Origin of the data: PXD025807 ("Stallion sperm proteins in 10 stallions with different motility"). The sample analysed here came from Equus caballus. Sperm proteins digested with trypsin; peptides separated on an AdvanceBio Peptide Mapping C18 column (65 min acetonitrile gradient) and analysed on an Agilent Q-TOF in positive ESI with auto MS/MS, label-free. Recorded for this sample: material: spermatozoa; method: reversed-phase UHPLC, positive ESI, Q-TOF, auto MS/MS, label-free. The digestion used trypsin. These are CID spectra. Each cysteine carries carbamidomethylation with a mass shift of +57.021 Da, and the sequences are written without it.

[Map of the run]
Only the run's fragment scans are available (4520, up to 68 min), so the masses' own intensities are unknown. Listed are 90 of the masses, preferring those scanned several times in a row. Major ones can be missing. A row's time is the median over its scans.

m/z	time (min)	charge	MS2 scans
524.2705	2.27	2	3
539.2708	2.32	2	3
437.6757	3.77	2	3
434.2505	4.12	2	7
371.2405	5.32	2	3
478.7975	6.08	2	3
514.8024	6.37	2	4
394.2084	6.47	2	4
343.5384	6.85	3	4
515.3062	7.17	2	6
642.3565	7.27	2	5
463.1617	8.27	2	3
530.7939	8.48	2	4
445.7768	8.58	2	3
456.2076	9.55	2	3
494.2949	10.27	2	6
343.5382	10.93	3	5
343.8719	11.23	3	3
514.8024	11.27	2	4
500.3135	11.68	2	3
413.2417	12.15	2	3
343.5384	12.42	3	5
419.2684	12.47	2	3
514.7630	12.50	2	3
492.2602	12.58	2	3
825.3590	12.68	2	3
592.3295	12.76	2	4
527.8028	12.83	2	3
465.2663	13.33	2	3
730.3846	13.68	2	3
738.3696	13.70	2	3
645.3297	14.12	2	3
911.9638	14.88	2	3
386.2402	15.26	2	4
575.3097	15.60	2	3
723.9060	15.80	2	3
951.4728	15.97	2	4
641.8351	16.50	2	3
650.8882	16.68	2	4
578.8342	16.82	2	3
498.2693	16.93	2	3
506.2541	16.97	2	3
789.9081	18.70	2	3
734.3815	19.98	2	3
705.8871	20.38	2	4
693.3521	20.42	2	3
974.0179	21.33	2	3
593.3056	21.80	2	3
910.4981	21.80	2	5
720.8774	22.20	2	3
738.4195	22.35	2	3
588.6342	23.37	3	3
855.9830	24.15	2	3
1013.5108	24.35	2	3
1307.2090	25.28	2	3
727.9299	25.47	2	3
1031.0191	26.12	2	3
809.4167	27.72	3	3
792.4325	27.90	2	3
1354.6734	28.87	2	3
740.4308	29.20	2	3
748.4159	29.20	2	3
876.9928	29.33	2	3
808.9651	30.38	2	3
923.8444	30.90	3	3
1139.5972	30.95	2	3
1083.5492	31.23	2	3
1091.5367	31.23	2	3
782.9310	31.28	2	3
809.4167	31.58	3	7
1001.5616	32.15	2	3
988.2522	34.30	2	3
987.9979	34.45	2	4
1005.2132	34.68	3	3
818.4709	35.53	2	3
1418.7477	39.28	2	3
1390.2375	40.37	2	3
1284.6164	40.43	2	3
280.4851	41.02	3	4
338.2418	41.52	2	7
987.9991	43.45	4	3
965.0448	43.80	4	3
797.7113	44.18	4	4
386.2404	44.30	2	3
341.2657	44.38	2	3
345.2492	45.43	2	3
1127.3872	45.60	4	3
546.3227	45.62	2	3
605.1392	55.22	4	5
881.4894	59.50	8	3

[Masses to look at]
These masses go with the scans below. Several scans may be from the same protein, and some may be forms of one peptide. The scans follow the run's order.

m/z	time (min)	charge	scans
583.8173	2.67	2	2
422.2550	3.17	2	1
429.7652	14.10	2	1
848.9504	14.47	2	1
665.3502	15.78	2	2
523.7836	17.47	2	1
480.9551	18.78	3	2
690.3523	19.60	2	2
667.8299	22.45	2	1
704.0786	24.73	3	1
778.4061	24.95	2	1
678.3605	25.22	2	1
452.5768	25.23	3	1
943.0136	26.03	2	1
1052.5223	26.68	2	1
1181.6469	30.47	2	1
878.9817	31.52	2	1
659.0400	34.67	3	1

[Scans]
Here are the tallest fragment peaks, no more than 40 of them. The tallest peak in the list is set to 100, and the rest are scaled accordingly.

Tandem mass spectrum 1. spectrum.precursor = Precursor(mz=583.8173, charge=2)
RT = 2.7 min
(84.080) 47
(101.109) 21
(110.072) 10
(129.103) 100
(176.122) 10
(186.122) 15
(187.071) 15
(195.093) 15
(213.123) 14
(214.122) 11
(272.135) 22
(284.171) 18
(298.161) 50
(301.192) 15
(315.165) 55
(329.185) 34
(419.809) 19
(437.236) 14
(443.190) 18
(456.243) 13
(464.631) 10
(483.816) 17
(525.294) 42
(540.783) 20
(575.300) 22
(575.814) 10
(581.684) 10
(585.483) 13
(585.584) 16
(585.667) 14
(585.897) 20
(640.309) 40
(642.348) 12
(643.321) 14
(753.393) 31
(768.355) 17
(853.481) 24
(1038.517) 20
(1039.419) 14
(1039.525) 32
Interpreted peaks: 525.29 [y4]; 640.31 [y5]; 753.39 [y6]; 1038.52 [y9]; 186.12 [b2]; 315.17 [b3]; 642.35 [b6]; 272.14 [y2-NH3]; 101.11 [a1]; 575.30 [p-NH3++]; 84.08 [imm K-NH3]; 110.07 [imm H]
Candidate: KGEVIDVHNR
ID confidence: confident, 99%
Not ruled out: n/a
From: Golgi associated RAB2B interactor family member 3 (GARIN3, A0A9L0SY79)

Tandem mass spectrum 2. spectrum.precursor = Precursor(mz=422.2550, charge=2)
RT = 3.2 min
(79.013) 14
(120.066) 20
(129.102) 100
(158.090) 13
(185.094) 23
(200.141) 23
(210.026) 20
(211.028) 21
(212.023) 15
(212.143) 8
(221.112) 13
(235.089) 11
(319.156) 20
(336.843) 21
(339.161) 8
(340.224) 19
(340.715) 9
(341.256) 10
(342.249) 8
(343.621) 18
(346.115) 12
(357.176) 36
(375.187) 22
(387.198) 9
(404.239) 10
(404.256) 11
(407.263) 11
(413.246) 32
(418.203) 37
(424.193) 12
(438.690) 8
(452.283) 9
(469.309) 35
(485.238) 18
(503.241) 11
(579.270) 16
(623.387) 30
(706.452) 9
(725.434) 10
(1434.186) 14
Interpreted peaks: 120.07 [y1]; 221.11 [y2]; 375.19 [y4]; 503.24 [y5]; 341.26 [b3]; 469.31 [b4]; 623.39 [b6]; 357.18 [y4-H2O]; 485.24 [y5-H2O]; 452.28 [b4-NH3]; 413.25 [p-H2O++]
Candidate: KVLQPGTT
ID confidence: fairly confident, 90%
Not ruled out: n/a
From: Sperm acrosome associated 9 (SPACA9, A0A5F5Q2M0)

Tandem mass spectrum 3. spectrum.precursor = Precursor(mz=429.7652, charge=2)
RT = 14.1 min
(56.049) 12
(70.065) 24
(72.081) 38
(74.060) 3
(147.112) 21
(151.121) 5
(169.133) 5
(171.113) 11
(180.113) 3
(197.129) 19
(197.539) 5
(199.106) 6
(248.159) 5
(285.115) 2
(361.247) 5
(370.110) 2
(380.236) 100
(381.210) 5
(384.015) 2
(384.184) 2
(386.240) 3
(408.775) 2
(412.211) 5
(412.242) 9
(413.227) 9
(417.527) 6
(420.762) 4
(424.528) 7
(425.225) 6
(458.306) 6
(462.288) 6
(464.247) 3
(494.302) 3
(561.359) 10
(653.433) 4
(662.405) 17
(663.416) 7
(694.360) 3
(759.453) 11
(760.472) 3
Interpreted peaks: 147.11 [y1]; 248.16 [y2]; 361.25 [y3]; 462.29 [y4]; 561.36 [y5]; 662.41 [y6]; 759.45 [y7]; 380.24 [y7++]; 197.13 [b2]; 169.13 [a2]; 420.76 [p-H2O++]; 171.11 [int(PT-CO)]; 199.11 [int(PT)]; 70.07 [imm P]; 72.08 [imm V]; 74.06 [imm T]
Candidate: VPTVTITK
ID confidence: confident, 99%
Not ruled out: n/a
From: IQ domain-containing protein N (A0A9L0S995)

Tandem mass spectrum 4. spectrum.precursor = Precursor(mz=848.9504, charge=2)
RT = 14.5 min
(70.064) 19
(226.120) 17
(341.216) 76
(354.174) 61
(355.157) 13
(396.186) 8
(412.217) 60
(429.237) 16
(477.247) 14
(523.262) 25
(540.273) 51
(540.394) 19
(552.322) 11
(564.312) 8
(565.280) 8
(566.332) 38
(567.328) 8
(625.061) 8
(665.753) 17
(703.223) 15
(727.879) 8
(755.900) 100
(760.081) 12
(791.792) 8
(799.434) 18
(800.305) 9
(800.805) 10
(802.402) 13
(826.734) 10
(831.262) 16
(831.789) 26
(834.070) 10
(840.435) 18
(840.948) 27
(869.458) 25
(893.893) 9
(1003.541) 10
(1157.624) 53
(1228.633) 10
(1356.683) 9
Interpreted peaks: 341.22 [y3]; 566.33 [y5]; 1003.54 [y10]; 1157.62 [y12]; 755.90 [y15++]; 412.22 [b4]; 540.27 [b5]; 1228.63 [b13]; 1356.68 [b14]; 840.44 [p-NH3++]; 354.17 [int(PQQ)]; 396.19 [int(PGPSG)]; 70.06 [imm P]
Candidate: VSPQQPGPSGPVPQPPK
ID confidence: confident, 99%
Not ruled out: n/a
From: Axonemal dynein light intermediate polypeptide 1 (DNALI1, F7DKP4)

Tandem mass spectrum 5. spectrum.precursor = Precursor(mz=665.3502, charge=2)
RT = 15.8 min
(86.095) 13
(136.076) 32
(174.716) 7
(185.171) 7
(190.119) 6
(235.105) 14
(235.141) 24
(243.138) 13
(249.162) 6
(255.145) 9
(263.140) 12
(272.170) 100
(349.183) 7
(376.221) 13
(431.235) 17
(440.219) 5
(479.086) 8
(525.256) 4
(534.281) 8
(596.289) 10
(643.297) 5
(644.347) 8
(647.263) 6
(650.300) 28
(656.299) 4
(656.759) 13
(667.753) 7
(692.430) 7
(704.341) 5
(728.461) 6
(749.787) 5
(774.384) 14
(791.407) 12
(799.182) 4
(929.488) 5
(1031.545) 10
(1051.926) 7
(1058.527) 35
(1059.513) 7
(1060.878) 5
Interpreted peaks: 272.17 [y2]; 791.41 [y6]; 534.28 [y8++]; 263.14 [b2]; 376.22 [b3]; 929.49 [b7]; 1058.53 [b8]; 255.15 [y2-NH3]; 774.38 [y6-NH3]; 235.14 [a2]; 235.11 [int(YA)]; 86.10 [imm L/I]; 136.08 [imm Y]
Candidate: YVIYAYREPR
ID confidence: confident, 98%
Not ruled out: n/a
From: Zona pellucida binding protein (ZPBP, A0A3Q2GWC0)

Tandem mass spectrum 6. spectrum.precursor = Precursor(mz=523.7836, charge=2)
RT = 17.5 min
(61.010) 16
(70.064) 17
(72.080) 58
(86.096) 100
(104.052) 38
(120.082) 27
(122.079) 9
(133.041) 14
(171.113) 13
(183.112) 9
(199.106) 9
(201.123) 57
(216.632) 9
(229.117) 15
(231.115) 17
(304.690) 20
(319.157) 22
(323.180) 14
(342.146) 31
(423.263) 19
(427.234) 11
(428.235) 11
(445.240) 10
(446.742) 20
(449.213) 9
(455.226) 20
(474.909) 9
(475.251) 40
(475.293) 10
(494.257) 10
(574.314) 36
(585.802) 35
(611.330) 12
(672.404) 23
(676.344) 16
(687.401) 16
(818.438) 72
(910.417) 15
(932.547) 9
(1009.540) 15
Interpreted peaks: 319.16 [y3]; 475.25 [y5]; 574.31 [y6]; 687.40 [y7]; 818.44 [y8]; 229.12 [b2]; 342.15 [b3-H2O]; 455.23 [b4-H2O]; 611.33 [b6-H2O]; 201.12 [a2]; 231.12 [int(VM)]; 72.08 [imm V]; 86.10 [imm L/I]; 104.05 [imm M]
Candidate: EVMIVGVGDK
ID confidence: confident, 99%
Not ruled out: n/a
From: ATP synthase subunit gamma (ATP5F1C, A0A3Q2HP00)

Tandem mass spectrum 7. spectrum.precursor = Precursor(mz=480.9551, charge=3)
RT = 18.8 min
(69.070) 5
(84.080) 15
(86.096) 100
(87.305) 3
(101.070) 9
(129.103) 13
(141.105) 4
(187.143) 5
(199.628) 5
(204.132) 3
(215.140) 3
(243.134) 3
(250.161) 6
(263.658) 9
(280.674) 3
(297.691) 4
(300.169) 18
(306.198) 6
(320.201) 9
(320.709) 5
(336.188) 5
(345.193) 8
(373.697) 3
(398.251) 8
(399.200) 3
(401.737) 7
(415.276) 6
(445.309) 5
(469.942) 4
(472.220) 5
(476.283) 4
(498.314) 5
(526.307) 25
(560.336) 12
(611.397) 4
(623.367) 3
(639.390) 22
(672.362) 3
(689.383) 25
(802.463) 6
Interpreted peaks: 204.13 [y2]; 445.31 [y4]; 560.34 [y5]; 280.67 [y5++]; 689.38 [y6]; 345.19 [y6++]; 802.46 [y7]; 401.74 [y7++]; 398.25 [b3]; 199.63 [b3++]; 526.31 [b4]; 263.66 [b4++]; 639.39 [b5]; 320.20 [b5++]; 129.10 [y1-H2O]; 672.36 [y6-NH3]; 336.19 [y6-H2O++]; 498.31 [a4]; 611.40 [a5]; 243.13 [int(IE)]; 84.08 [imm K-NH3]; 86.10 [imm L/I]; 101.07 [imm Q]
Candidate: RLQQLIEDLKGK
ID confidence: confident, 99%
Not ruled out: n/a
From: Acrosin (ACR, F6ZRT9)

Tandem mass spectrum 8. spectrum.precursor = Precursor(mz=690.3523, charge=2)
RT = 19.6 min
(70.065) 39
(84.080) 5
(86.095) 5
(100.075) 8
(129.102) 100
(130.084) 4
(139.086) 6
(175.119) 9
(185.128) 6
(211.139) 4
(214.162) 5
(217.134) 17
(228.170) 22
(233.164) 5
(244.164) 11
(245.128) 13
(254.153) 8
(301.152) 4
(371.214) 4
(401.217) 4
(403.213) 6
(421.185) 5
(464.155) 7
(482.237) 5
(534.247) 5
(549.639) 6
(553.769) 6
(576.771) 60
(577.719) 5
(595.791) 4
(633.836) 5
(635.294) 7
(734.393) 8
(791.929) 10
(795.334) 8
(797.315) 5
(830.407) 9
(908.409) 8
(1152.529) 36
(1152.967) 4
Interpreted peaks: 175.12 [y1]; 403.21 [y3]; 534.25 [y4]; 635.29 [y5]; 795.33 [y6]; 908.41 [y7]; 1152.53 [y9]; 576.77 [y9++]; 228.17 [b2]; 217.13 [int(PF-CO)]; 245.13 [int(PF)]; 70.07 [imm P]; 84.08 [imm K-NH3]; 86.10 [imm L/I]
Candidate: VKPFICTMPMR
ID confidence: confident, 99%
Not ruled out: n/a
From: Cilia and flagella associated protein 20 (CFAP20, F7C1L3)

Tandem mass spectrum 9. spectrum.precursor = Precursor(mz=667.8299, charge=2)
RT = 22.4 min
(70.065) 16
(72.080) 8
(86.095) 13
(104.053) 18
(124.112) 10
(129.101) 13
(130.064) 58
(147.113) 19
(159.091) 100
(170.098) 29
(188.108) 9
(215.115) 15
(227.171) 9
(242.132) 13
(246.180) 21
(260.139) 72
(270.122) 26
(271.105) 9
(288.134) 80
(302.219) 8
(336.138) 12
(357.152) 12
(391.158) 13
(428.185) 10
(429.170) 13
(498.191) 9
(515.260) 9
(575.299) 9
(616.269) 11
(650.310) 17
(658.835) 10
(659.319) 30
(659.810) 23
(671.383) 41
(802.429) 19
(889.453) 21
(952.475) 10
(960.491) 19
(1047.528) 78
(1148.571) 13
Interpreted peaks: 147.11 [y1]; 246.18 [y2]; 671.38 [y6]; 802.43 [y7]; 889.45 [y8]; 960.49 [y9]; 1047.53 [y10]; 1148.57 [y11]; 288.13 [b2]; 129.10 [y1-H2O]; 515.26 [y10-H2O++]; 270.12 [b2-H2O]; 357.15 [b3-H2O]; 428.19 [b4-H2O]; 260.14 [a2]; 659.32 [p-NH3++]; 70.07 [imm P]; 72.08 [imm V]; 104.05 [imm M]; 159.09 [imm W]
Candidate: WTSASMPWAAVK
ID confidence: confident, 99%
Not ruled out: n/a
From: Isoaspartyl peptidase/L-asparaginase (ASRGL1, F6R089)

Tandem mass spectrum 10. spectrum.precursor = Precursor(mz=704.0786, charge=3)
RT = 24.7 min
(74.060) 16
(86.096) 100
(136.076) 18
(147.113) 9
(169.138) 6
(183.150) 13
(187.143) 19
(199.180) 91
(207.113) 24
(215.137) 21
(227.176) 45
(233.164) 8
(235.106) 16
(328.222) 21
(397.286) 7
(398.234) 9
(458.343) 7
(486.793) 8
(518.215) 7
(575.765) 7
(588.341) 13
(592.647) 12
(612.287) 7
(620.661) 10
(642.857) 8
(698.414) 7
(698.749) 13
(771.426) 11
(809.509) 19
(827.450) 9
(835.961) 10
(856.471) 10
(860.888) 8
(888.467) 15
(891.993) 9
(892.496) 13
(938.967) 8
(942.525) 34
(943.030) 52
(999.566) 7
Interpreted peaks: 147.11 [y1]; 74.06 [y1++]; 809.51 [y7]; 486.79 [y8++]; 771.43 [y13++]; 891.99 [y15++]; 942.53 [y16++]; 227.18 [b2]; 328.22 [b3]; 199.18 [a2]; 187.14 [int(IT-CO)]; 215.14 [int(IT)]; 86.10 [imm L/I]; 136.08 [imm Y]; 892.50 [y15++ 13C]; 943.03 [y16++ 13C]
Candidate: LITLQNPETKYPLPLIEK
ID confidence: fairly confident, 90%
Not ruled out: n/a
From: NADH-cytochrome b5 reductase (CYB5R2, A0A9L0TM57)

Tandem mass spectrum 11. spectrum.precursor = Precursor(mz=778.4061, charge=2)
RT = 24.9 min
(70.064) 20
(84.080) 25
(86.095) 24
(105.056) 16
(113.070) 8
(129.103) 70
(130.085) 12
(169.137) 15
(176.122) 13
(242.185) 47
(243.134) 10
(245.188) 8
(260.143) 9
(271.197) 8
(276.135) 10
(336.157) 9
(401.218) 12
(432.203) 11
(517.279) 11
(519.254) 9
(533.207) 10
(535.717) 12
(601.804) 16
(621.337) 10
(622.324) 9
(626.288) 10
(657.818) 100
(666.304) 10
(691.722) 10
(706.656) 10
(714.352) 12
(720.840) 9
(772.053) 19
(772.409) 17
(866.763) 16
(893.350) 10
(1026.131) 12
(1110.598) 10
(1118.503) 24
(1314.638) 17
Interpreted peaks: 432.20 [y3]; 666.30 [y5]; 1118.50 [y9]; 1314.64 [y11]; 657.82 [y11++]; 714.35 [y12++]; 242.19 [b2]; 336.16 [int(TFS)]; 401.22 [int(PVGF)]; 70.06 [imm P]; 84.08 [imm K-NH3]; 86.10 [imm L/I]
Candidate: KLPVGFTFSFPCR
ID confidence: fairly confident, 90%
Not ruled out: n/a
From: hexokinase (HK1, A0A5F5PLX4)

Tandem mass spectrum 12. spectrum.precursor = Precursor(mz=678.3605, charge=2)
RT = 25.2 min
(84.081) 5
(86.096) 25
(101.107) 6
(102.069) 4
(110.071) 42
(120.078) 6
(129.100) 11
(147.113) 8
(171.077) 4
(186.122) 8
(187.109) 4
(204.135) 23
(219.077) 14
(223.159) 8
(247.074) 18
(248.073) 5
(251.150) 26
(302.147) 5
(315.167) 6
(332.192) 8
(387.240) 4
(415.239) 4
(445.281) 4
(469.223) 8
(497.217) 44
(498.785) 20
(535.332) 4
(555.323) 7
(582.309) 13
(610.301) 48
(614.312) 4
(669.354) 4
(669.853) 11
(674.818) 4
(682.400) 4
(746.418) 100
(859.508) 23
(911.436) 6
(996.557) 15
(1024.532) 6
Interpreted peaks: 147.11 [y1]; 204.14 [y2]; 332.19 [y3]; 445.28 [y4]; 746.42 [y7]; 859.51 [y8]; 996.56 [y9]; 498.79 [y9++]; 555.32 [y10++]; 247.07 [b2]; 497.22 [b4]; 610.30 [b5]; 911.44 [b8]; 1024.53 [b9]; 129.10 [y1-H2O]; 186.12 [y2-H2O]; 187.11 [y2-NH3]; 315.17 [y3-NH3]; 219.08 [a2]; 469.22 [a4]; 582.31 [a5]; 669.35 [p-H2O++]; 669.85 [p-NH3++]; 251.15 [int(LH)]; 302.15 [int(PGF)]; 84.08 [imm K-NH3]; 86.10 [imm L/I]; 101.11 [imm K]; 110.07 [imm H]; 120.08 [imm F]
Candidate: DMLHLPGFLQGK
ID confidence: confident, 99%
Not ruled out: n/a
From: Transmembrane protein 190 (TMEM190, A0A3Q2HJ43)

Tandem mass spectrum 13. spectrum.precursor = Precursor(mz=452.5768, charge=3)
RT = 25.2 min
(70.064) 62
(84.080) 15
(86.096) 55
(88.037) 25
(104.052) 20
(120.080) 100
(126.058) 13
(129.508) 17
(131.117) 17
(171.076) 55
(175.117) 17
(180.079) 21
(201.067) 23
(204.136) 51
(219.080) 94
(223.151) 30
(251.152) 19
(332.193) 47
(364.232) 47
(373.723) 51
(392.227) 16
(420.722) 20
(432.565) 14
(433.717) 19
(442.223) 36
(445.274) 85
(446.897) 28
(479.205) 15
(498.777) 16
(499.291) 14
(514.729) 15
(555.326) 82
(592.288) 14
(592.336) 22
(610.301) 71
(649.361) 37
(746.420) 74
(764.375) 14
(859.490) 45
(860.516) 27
Same neutral mass as scan 12, at another charge and at about the same time. Shared peaks include that scan's b5, y2, y3, y4, y7, y8, y9++ and y10++.
Interpreted peaks: 204.14 [y2]; 332.19 [y3]; 445.27 [y4]; 592.34 [y5]; 649.36 [y6]; 746.42 [y7]; 859.49 [y8]; 498.78 [y9++]; 555.33 [y10++]; 610.30 [b5]; 764.38 [b7]; 479.21 [b4-H2O]; 592.29 [b5-H2O]; 219.08 [a2]; 446.90 [p-NH3+++]; 251.15 [int(LH)]; 364.23 [int(LHL)]; 70.06 [imm P]; 84.08 [imm K-NH3]; 86.10 [imm L/I]; 104.05 [imm M]; 120.08 [imm F]
Candidate: DMLHLPGFLQGK
ID confidence: confident, 99%
Not ruled out: n/a
From: Transmembrane protein 190 (TMEM190, A0A3Q2HJ43)

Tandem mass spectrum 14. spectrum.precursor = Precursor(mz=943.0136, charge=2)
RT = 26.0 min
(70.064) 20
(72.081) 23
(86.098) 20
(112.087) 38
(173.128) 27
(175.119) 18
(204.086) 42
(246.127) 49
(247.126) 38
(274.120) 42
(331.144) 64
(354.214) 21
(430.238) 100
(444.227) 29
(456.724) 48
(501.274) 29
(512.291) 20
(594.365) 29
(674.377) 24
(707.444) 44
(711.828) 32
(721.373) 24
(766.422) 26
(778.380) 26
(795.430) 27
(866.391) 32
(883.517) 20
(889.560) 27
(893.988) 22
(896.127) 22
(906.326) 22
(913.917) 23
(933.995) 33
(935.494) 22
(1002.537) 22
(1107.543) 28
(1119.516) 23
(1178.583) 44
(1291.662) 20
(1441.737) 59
Interpreted peaks: 175.12 [y1]; 430.24 [y4]; 501.27 [y5]; 778.38 [y7]; 1107.54 [y10]; 1178.58 [y11]; 1291.66 [y12]; 594.37 [b6]; 707.44 [b7]; 934.00 [p-H2O++]; 70.06 [imm P]; 72.08 [imm V]; 86.10 [imm L/I]; 112.09 [imm R-NH3]
Candidate: LPNGLVIASLENYAPASR
ID confidence: fairly confident, 90%
Not ruled out: n/a
From: Cytochrome b-c1 complex subunit 2, mitochondrial (K9K4B9)

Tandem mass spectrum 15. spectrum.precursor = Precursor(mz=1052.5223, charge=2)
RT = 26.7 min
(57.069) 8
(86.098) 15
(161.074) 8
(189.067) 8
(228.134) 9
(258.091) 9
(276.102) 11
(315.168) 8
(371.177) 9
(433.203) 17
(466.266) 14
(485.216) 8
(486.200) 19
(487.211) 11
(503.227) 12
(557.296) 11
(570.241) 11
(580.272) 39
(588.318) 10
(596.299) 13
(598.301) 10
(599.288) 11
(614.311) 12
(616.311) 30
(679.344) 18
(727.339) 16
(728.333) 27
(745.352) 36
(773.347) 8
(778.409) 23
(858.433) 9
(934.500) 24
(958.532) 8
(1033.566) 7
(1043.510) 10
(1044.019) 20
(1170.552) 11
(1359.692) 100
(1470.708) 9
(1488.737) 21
Interpreted peaks: 433.20 [y4]; 580.27 [y5]; 679.34 [y6]; 778.41 [y7]; 934.50 [y9]; 1033.57 [y10]; 1359.69 [y13]; 1488.74 [y14]; 858.43 [y16++]; 189.07 [b2]; 276.10 [b3]; 503.23 [b5]; 616.31 [b6]; 745.35 [b7]; 1170.55 [b11]; 258.09 [b3-H2O]; 371.18 [b4-H2O]; 485.22 [b5-H2O]; 486.20 [b5-NH3]; 598.30 [b6-H2O]; 599.29 [b6-NH3]; 727.34 [b7-H2O]; 728.33 [b7-NH3]; 161.07 [a2]; 588.32 [a6]; 1043.51 [p-H2O++]; 1044.02 [p-NH3++]; 228.13 [int(LN)]; 315.17 [int(SLN)]; 86.10 [imm L/I]
Candidate: GMSLNLEPDNVGVVVFGNDK
ID confidence: confident, 99%
Not ruled out: n/a
From: ATP synthase subunit alpha (ATP5F1A, F6XUJ2)

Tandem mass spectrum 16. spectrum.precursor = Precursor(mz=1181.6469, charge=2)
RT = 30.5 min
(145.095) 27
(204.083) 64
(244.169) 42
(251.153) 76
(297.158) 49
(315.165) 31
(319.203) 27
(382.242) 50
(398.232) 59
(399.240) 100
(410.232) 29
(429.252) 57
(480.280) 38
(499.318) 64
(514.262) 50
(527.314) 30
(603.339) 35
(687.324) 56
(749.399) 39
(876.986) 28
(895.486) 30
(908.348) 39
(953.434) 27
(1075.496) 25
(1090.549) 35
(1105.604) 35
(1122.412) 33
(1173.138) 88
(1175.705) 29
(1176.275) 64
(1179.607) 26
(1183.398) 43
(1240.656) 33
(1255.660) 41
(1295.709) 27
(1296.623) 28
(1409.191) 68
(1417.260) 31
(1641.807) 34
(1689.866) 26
Interpreted peaks: 480.28 [y4]; 527.31 [b6]; 1105.60 [b12]; 1240.66 [y11-NH3]; 410.23 [b5-H2O]; 1173.14 [p-NH3++]
Candidate: LAATAVGGGFFLLQLANHTGYIK
ID confidence: tentative, 55%
Not ruled out: n/a
From: FUN14 domain-containing protein 2 (FUNDC2, F6RA93), if the peptide is right

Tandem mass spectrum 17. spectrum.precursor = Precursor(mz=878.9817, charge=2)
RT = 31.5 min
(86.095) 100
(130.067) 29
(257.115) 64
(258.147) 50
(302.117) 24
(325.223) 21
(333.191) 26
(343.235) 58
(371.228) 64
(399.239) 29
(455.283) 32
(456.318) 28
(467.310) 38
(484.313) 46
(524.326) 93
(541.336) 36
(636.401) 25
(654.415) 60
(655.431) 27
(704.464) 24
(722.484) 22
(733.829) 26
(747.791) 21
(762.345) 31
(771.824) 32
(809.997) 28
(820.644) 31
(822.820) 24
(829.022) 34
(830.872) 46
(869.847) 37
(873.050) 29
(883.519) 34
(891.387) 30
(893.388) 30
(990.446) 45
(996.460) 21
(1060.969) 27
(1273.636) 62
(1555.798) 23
Interpreted peaks: 333.19 [y2]; 762.35 [y6]; 891.39 [y7]; 990.45 [y8]; 1273.64 [y11]; 258.15 [b3]; 371.23 [b4]; 484.31 [b5]; 541.34 [b6]; 654.42 [b7]; 636.40 [b7-H2O]; 343.24 [a4]; 456.32 [a5]; 455.28 [int(LLVE)]; 86.10 [imm L/I]
Candidate: LGSLIGLLVEEGQDWK
ID confidence: confident, 99%
Not ruled out: n/a
From: Dihydrolipoamide acetyltransferase component of pyruvate dehydrogenase complex (PDHX, A0A3Q2H4F7)

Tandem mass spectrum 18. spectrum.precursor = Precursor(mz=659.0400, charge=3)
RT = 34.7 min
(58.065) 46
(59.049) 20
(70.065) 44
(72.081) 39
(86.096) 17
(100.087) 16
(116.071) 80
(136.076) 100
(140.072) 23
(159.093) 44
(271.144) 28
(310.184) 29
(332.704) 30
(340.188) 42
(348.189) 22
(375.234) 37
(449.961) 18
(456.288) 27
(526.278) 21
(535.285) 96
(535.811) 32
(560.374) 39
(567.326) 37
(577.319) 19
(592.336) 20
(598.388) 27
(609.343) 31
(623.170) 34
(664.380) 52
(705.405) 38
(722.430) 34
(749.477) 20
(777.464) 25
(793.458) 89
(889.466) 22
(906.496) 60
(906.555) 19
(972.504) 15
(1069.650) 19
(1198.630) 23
Interpreted peaks: 609.34 [y4]; 722.43 [y5]; 793.46 [y6]; 906.56 [y7]; 1198.63 [y9]; 567.33 [b5]; 664.38 [b6]; 777.46 [b7]; 906.50 [b8]; 535.29 [b9++]; 705.41 [y5-NH3]; 889.47 [b8-NH3]; 526.28 [b9-H2O++]; 340.19 [int(PIE)]; 70.07 [imm P]; 72.08 [imm V]; 86.10 [imm L/I]; 136.08 [imm Y]; 159.09 [imm W]
Candidate: VRPVDPIEYLALWIYK
ID confidence: confident, 99%
Not ruled out: n/a
From: DPY30 domain-containing protein 1 (DYDC1, A0A9L0RAW1)

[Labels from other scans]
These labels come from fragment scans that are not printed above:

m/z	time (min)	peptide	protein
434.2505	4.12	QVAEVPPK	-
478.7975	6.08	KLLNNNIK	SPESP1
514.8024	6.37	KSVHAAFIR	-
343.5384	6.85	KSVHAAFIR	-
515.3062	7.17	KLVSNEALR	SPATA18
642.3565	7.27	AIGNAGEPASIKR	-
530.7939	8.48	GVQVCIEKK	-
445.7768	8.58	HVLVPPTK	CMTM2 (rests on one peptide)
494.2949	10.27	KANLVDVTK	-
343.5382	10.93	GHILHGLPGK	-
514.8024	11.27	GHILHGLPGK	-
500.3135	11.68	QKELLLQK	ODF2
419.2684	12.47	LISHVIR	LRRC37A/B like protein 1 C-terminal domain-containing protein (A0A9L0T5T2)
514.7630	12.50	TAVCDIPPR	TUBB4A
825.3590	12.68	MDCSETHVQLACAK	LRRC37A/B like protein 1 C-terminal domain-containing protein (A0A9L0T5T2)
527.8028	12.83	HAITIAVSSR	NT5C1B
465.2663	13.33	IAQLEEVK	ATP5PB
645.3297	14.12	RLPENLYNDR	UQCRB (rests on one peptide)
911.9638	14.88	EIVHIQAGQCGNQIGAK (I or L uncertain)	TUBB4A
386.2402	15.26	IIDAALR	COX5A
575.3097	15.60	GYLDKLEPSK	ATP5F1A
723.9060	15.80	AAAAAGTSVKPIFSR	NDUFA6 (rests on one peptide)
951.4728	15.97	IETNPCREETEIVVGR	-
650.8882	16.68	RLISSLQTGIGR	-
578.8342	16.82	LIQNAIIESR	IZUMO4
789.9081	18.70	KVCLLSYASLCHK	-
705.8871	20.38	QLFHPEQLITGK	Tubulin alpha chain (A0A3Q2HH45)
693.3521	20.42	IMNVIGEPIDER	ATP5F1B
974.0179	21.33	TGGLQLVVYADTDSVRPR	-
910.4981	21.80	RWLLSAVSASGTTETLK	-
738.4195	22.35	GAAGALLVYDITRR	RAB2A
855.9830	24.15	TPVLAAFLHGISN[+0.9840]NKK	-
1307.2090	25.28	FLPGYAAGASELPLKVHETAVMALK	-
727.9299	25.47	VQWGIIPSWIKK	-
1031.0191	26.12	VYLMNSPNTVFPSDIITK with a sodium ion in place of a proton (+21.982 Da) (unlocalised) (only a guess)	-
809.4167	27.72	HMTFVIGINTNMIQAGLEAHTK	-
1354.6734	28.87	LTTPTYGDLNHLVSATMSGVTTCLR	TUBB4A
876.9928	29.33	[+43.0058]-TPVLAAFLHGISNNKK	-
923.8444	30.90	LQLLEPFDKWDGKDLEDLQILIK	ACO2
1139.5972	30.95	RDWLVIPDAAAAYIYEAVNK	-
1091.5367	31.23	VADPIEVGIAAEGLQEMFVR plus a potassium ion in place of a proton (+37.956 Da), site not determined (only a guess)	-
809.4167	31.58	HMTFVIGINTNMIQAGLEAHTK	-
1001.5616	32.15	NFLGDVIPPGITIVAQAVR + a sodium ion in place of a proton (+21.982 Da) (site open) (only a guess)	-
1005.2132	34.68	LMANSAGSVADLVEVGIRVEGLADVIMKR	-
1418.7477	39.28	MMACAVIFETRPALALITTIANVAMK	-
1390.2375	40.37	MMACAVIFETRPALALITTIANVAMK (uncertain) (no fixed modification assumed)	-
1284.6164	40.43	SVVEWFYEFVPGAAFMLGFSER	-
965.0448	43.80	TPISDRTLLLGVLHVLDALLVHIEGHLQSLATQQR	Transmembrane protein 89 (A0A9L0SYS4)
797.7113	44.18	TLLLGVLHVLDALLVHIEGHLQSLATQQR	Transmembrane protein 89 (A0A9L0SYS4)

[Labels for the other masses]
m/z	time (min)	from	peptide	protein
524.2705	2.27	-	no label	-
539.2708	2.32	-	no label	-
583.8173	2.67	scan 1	KGEVIDVHNR	GARIN3
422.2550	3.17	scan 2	KVLQPGTT	SPACA9
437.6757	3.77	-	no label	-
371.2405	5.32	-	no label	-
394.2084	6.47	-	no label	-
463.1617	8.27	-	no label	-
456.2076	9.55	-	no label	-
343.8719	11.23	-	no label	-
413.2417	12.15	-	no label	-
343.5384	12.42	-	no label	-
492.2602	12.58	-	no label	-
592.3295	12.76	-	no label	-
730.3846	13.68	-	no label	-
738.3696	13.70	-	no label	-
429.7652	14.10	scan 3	VPTVTITK	IQ domain-containing protein N (A0A9L0S995)
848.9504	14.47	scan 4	VSPQQPGPSGPVPQPPK	DNALI1
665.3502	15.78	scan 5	YVIYAYREPR	ZPBP
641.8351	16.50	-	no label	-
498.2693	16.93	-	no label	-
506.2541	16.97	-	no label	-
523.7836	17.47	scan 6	EVMIVGVGDK	ATP5F1C
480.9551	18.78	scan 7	RLQQLIEDLKGK	ACR
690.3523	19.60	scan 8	VKPFICTMPMR	CFAP20
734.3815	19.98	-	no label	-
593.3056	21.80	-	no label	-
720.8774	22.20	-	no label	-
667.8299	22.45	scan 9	WTSASMPWAAVK	ASRGL1
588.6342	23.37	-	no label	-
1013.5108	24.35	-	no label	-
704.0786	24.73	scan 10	LITLQNPETKYPLPLIEK	CYB5R2
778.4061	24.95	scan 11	KLPVGFTFSFPCR	HK1
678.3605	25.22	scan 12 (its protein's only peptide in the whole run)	DMLHLPGFLQGK	TMEM190 (rests on one peptide)
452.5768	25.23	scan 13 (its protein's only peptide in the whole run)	DMLHLPGFLQGK	TMEM190 (rests on one peptide)
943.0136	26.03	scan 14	LPNGLVIASLENYAPASR	Cytochrome b-c1 complex subunit 2, mitochondrial (K9K4B9)
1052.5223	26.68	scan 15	GMSLNLEPDNVGVVVFGNDK	ATP5F1A
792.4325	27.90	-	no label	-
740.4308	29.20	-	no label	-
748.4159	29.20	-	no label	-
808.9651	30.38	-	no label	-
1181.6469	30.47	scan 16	LAATAVGGGFFLLQLANHTGYIK (uncertain)	FUNDC2, if the peptide is right
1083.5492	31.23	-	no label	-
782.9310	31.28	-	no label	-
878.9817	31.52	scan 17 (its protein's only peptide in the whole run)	LGSLIGLLVEEGQDWK	PDHX (rests on one peptide)
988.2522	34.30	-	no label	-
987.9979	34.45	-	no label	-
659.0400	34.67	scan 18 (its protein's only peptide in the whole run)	VRPVDPIEYLALWIYK	DYDC1 (rests on one peptide)
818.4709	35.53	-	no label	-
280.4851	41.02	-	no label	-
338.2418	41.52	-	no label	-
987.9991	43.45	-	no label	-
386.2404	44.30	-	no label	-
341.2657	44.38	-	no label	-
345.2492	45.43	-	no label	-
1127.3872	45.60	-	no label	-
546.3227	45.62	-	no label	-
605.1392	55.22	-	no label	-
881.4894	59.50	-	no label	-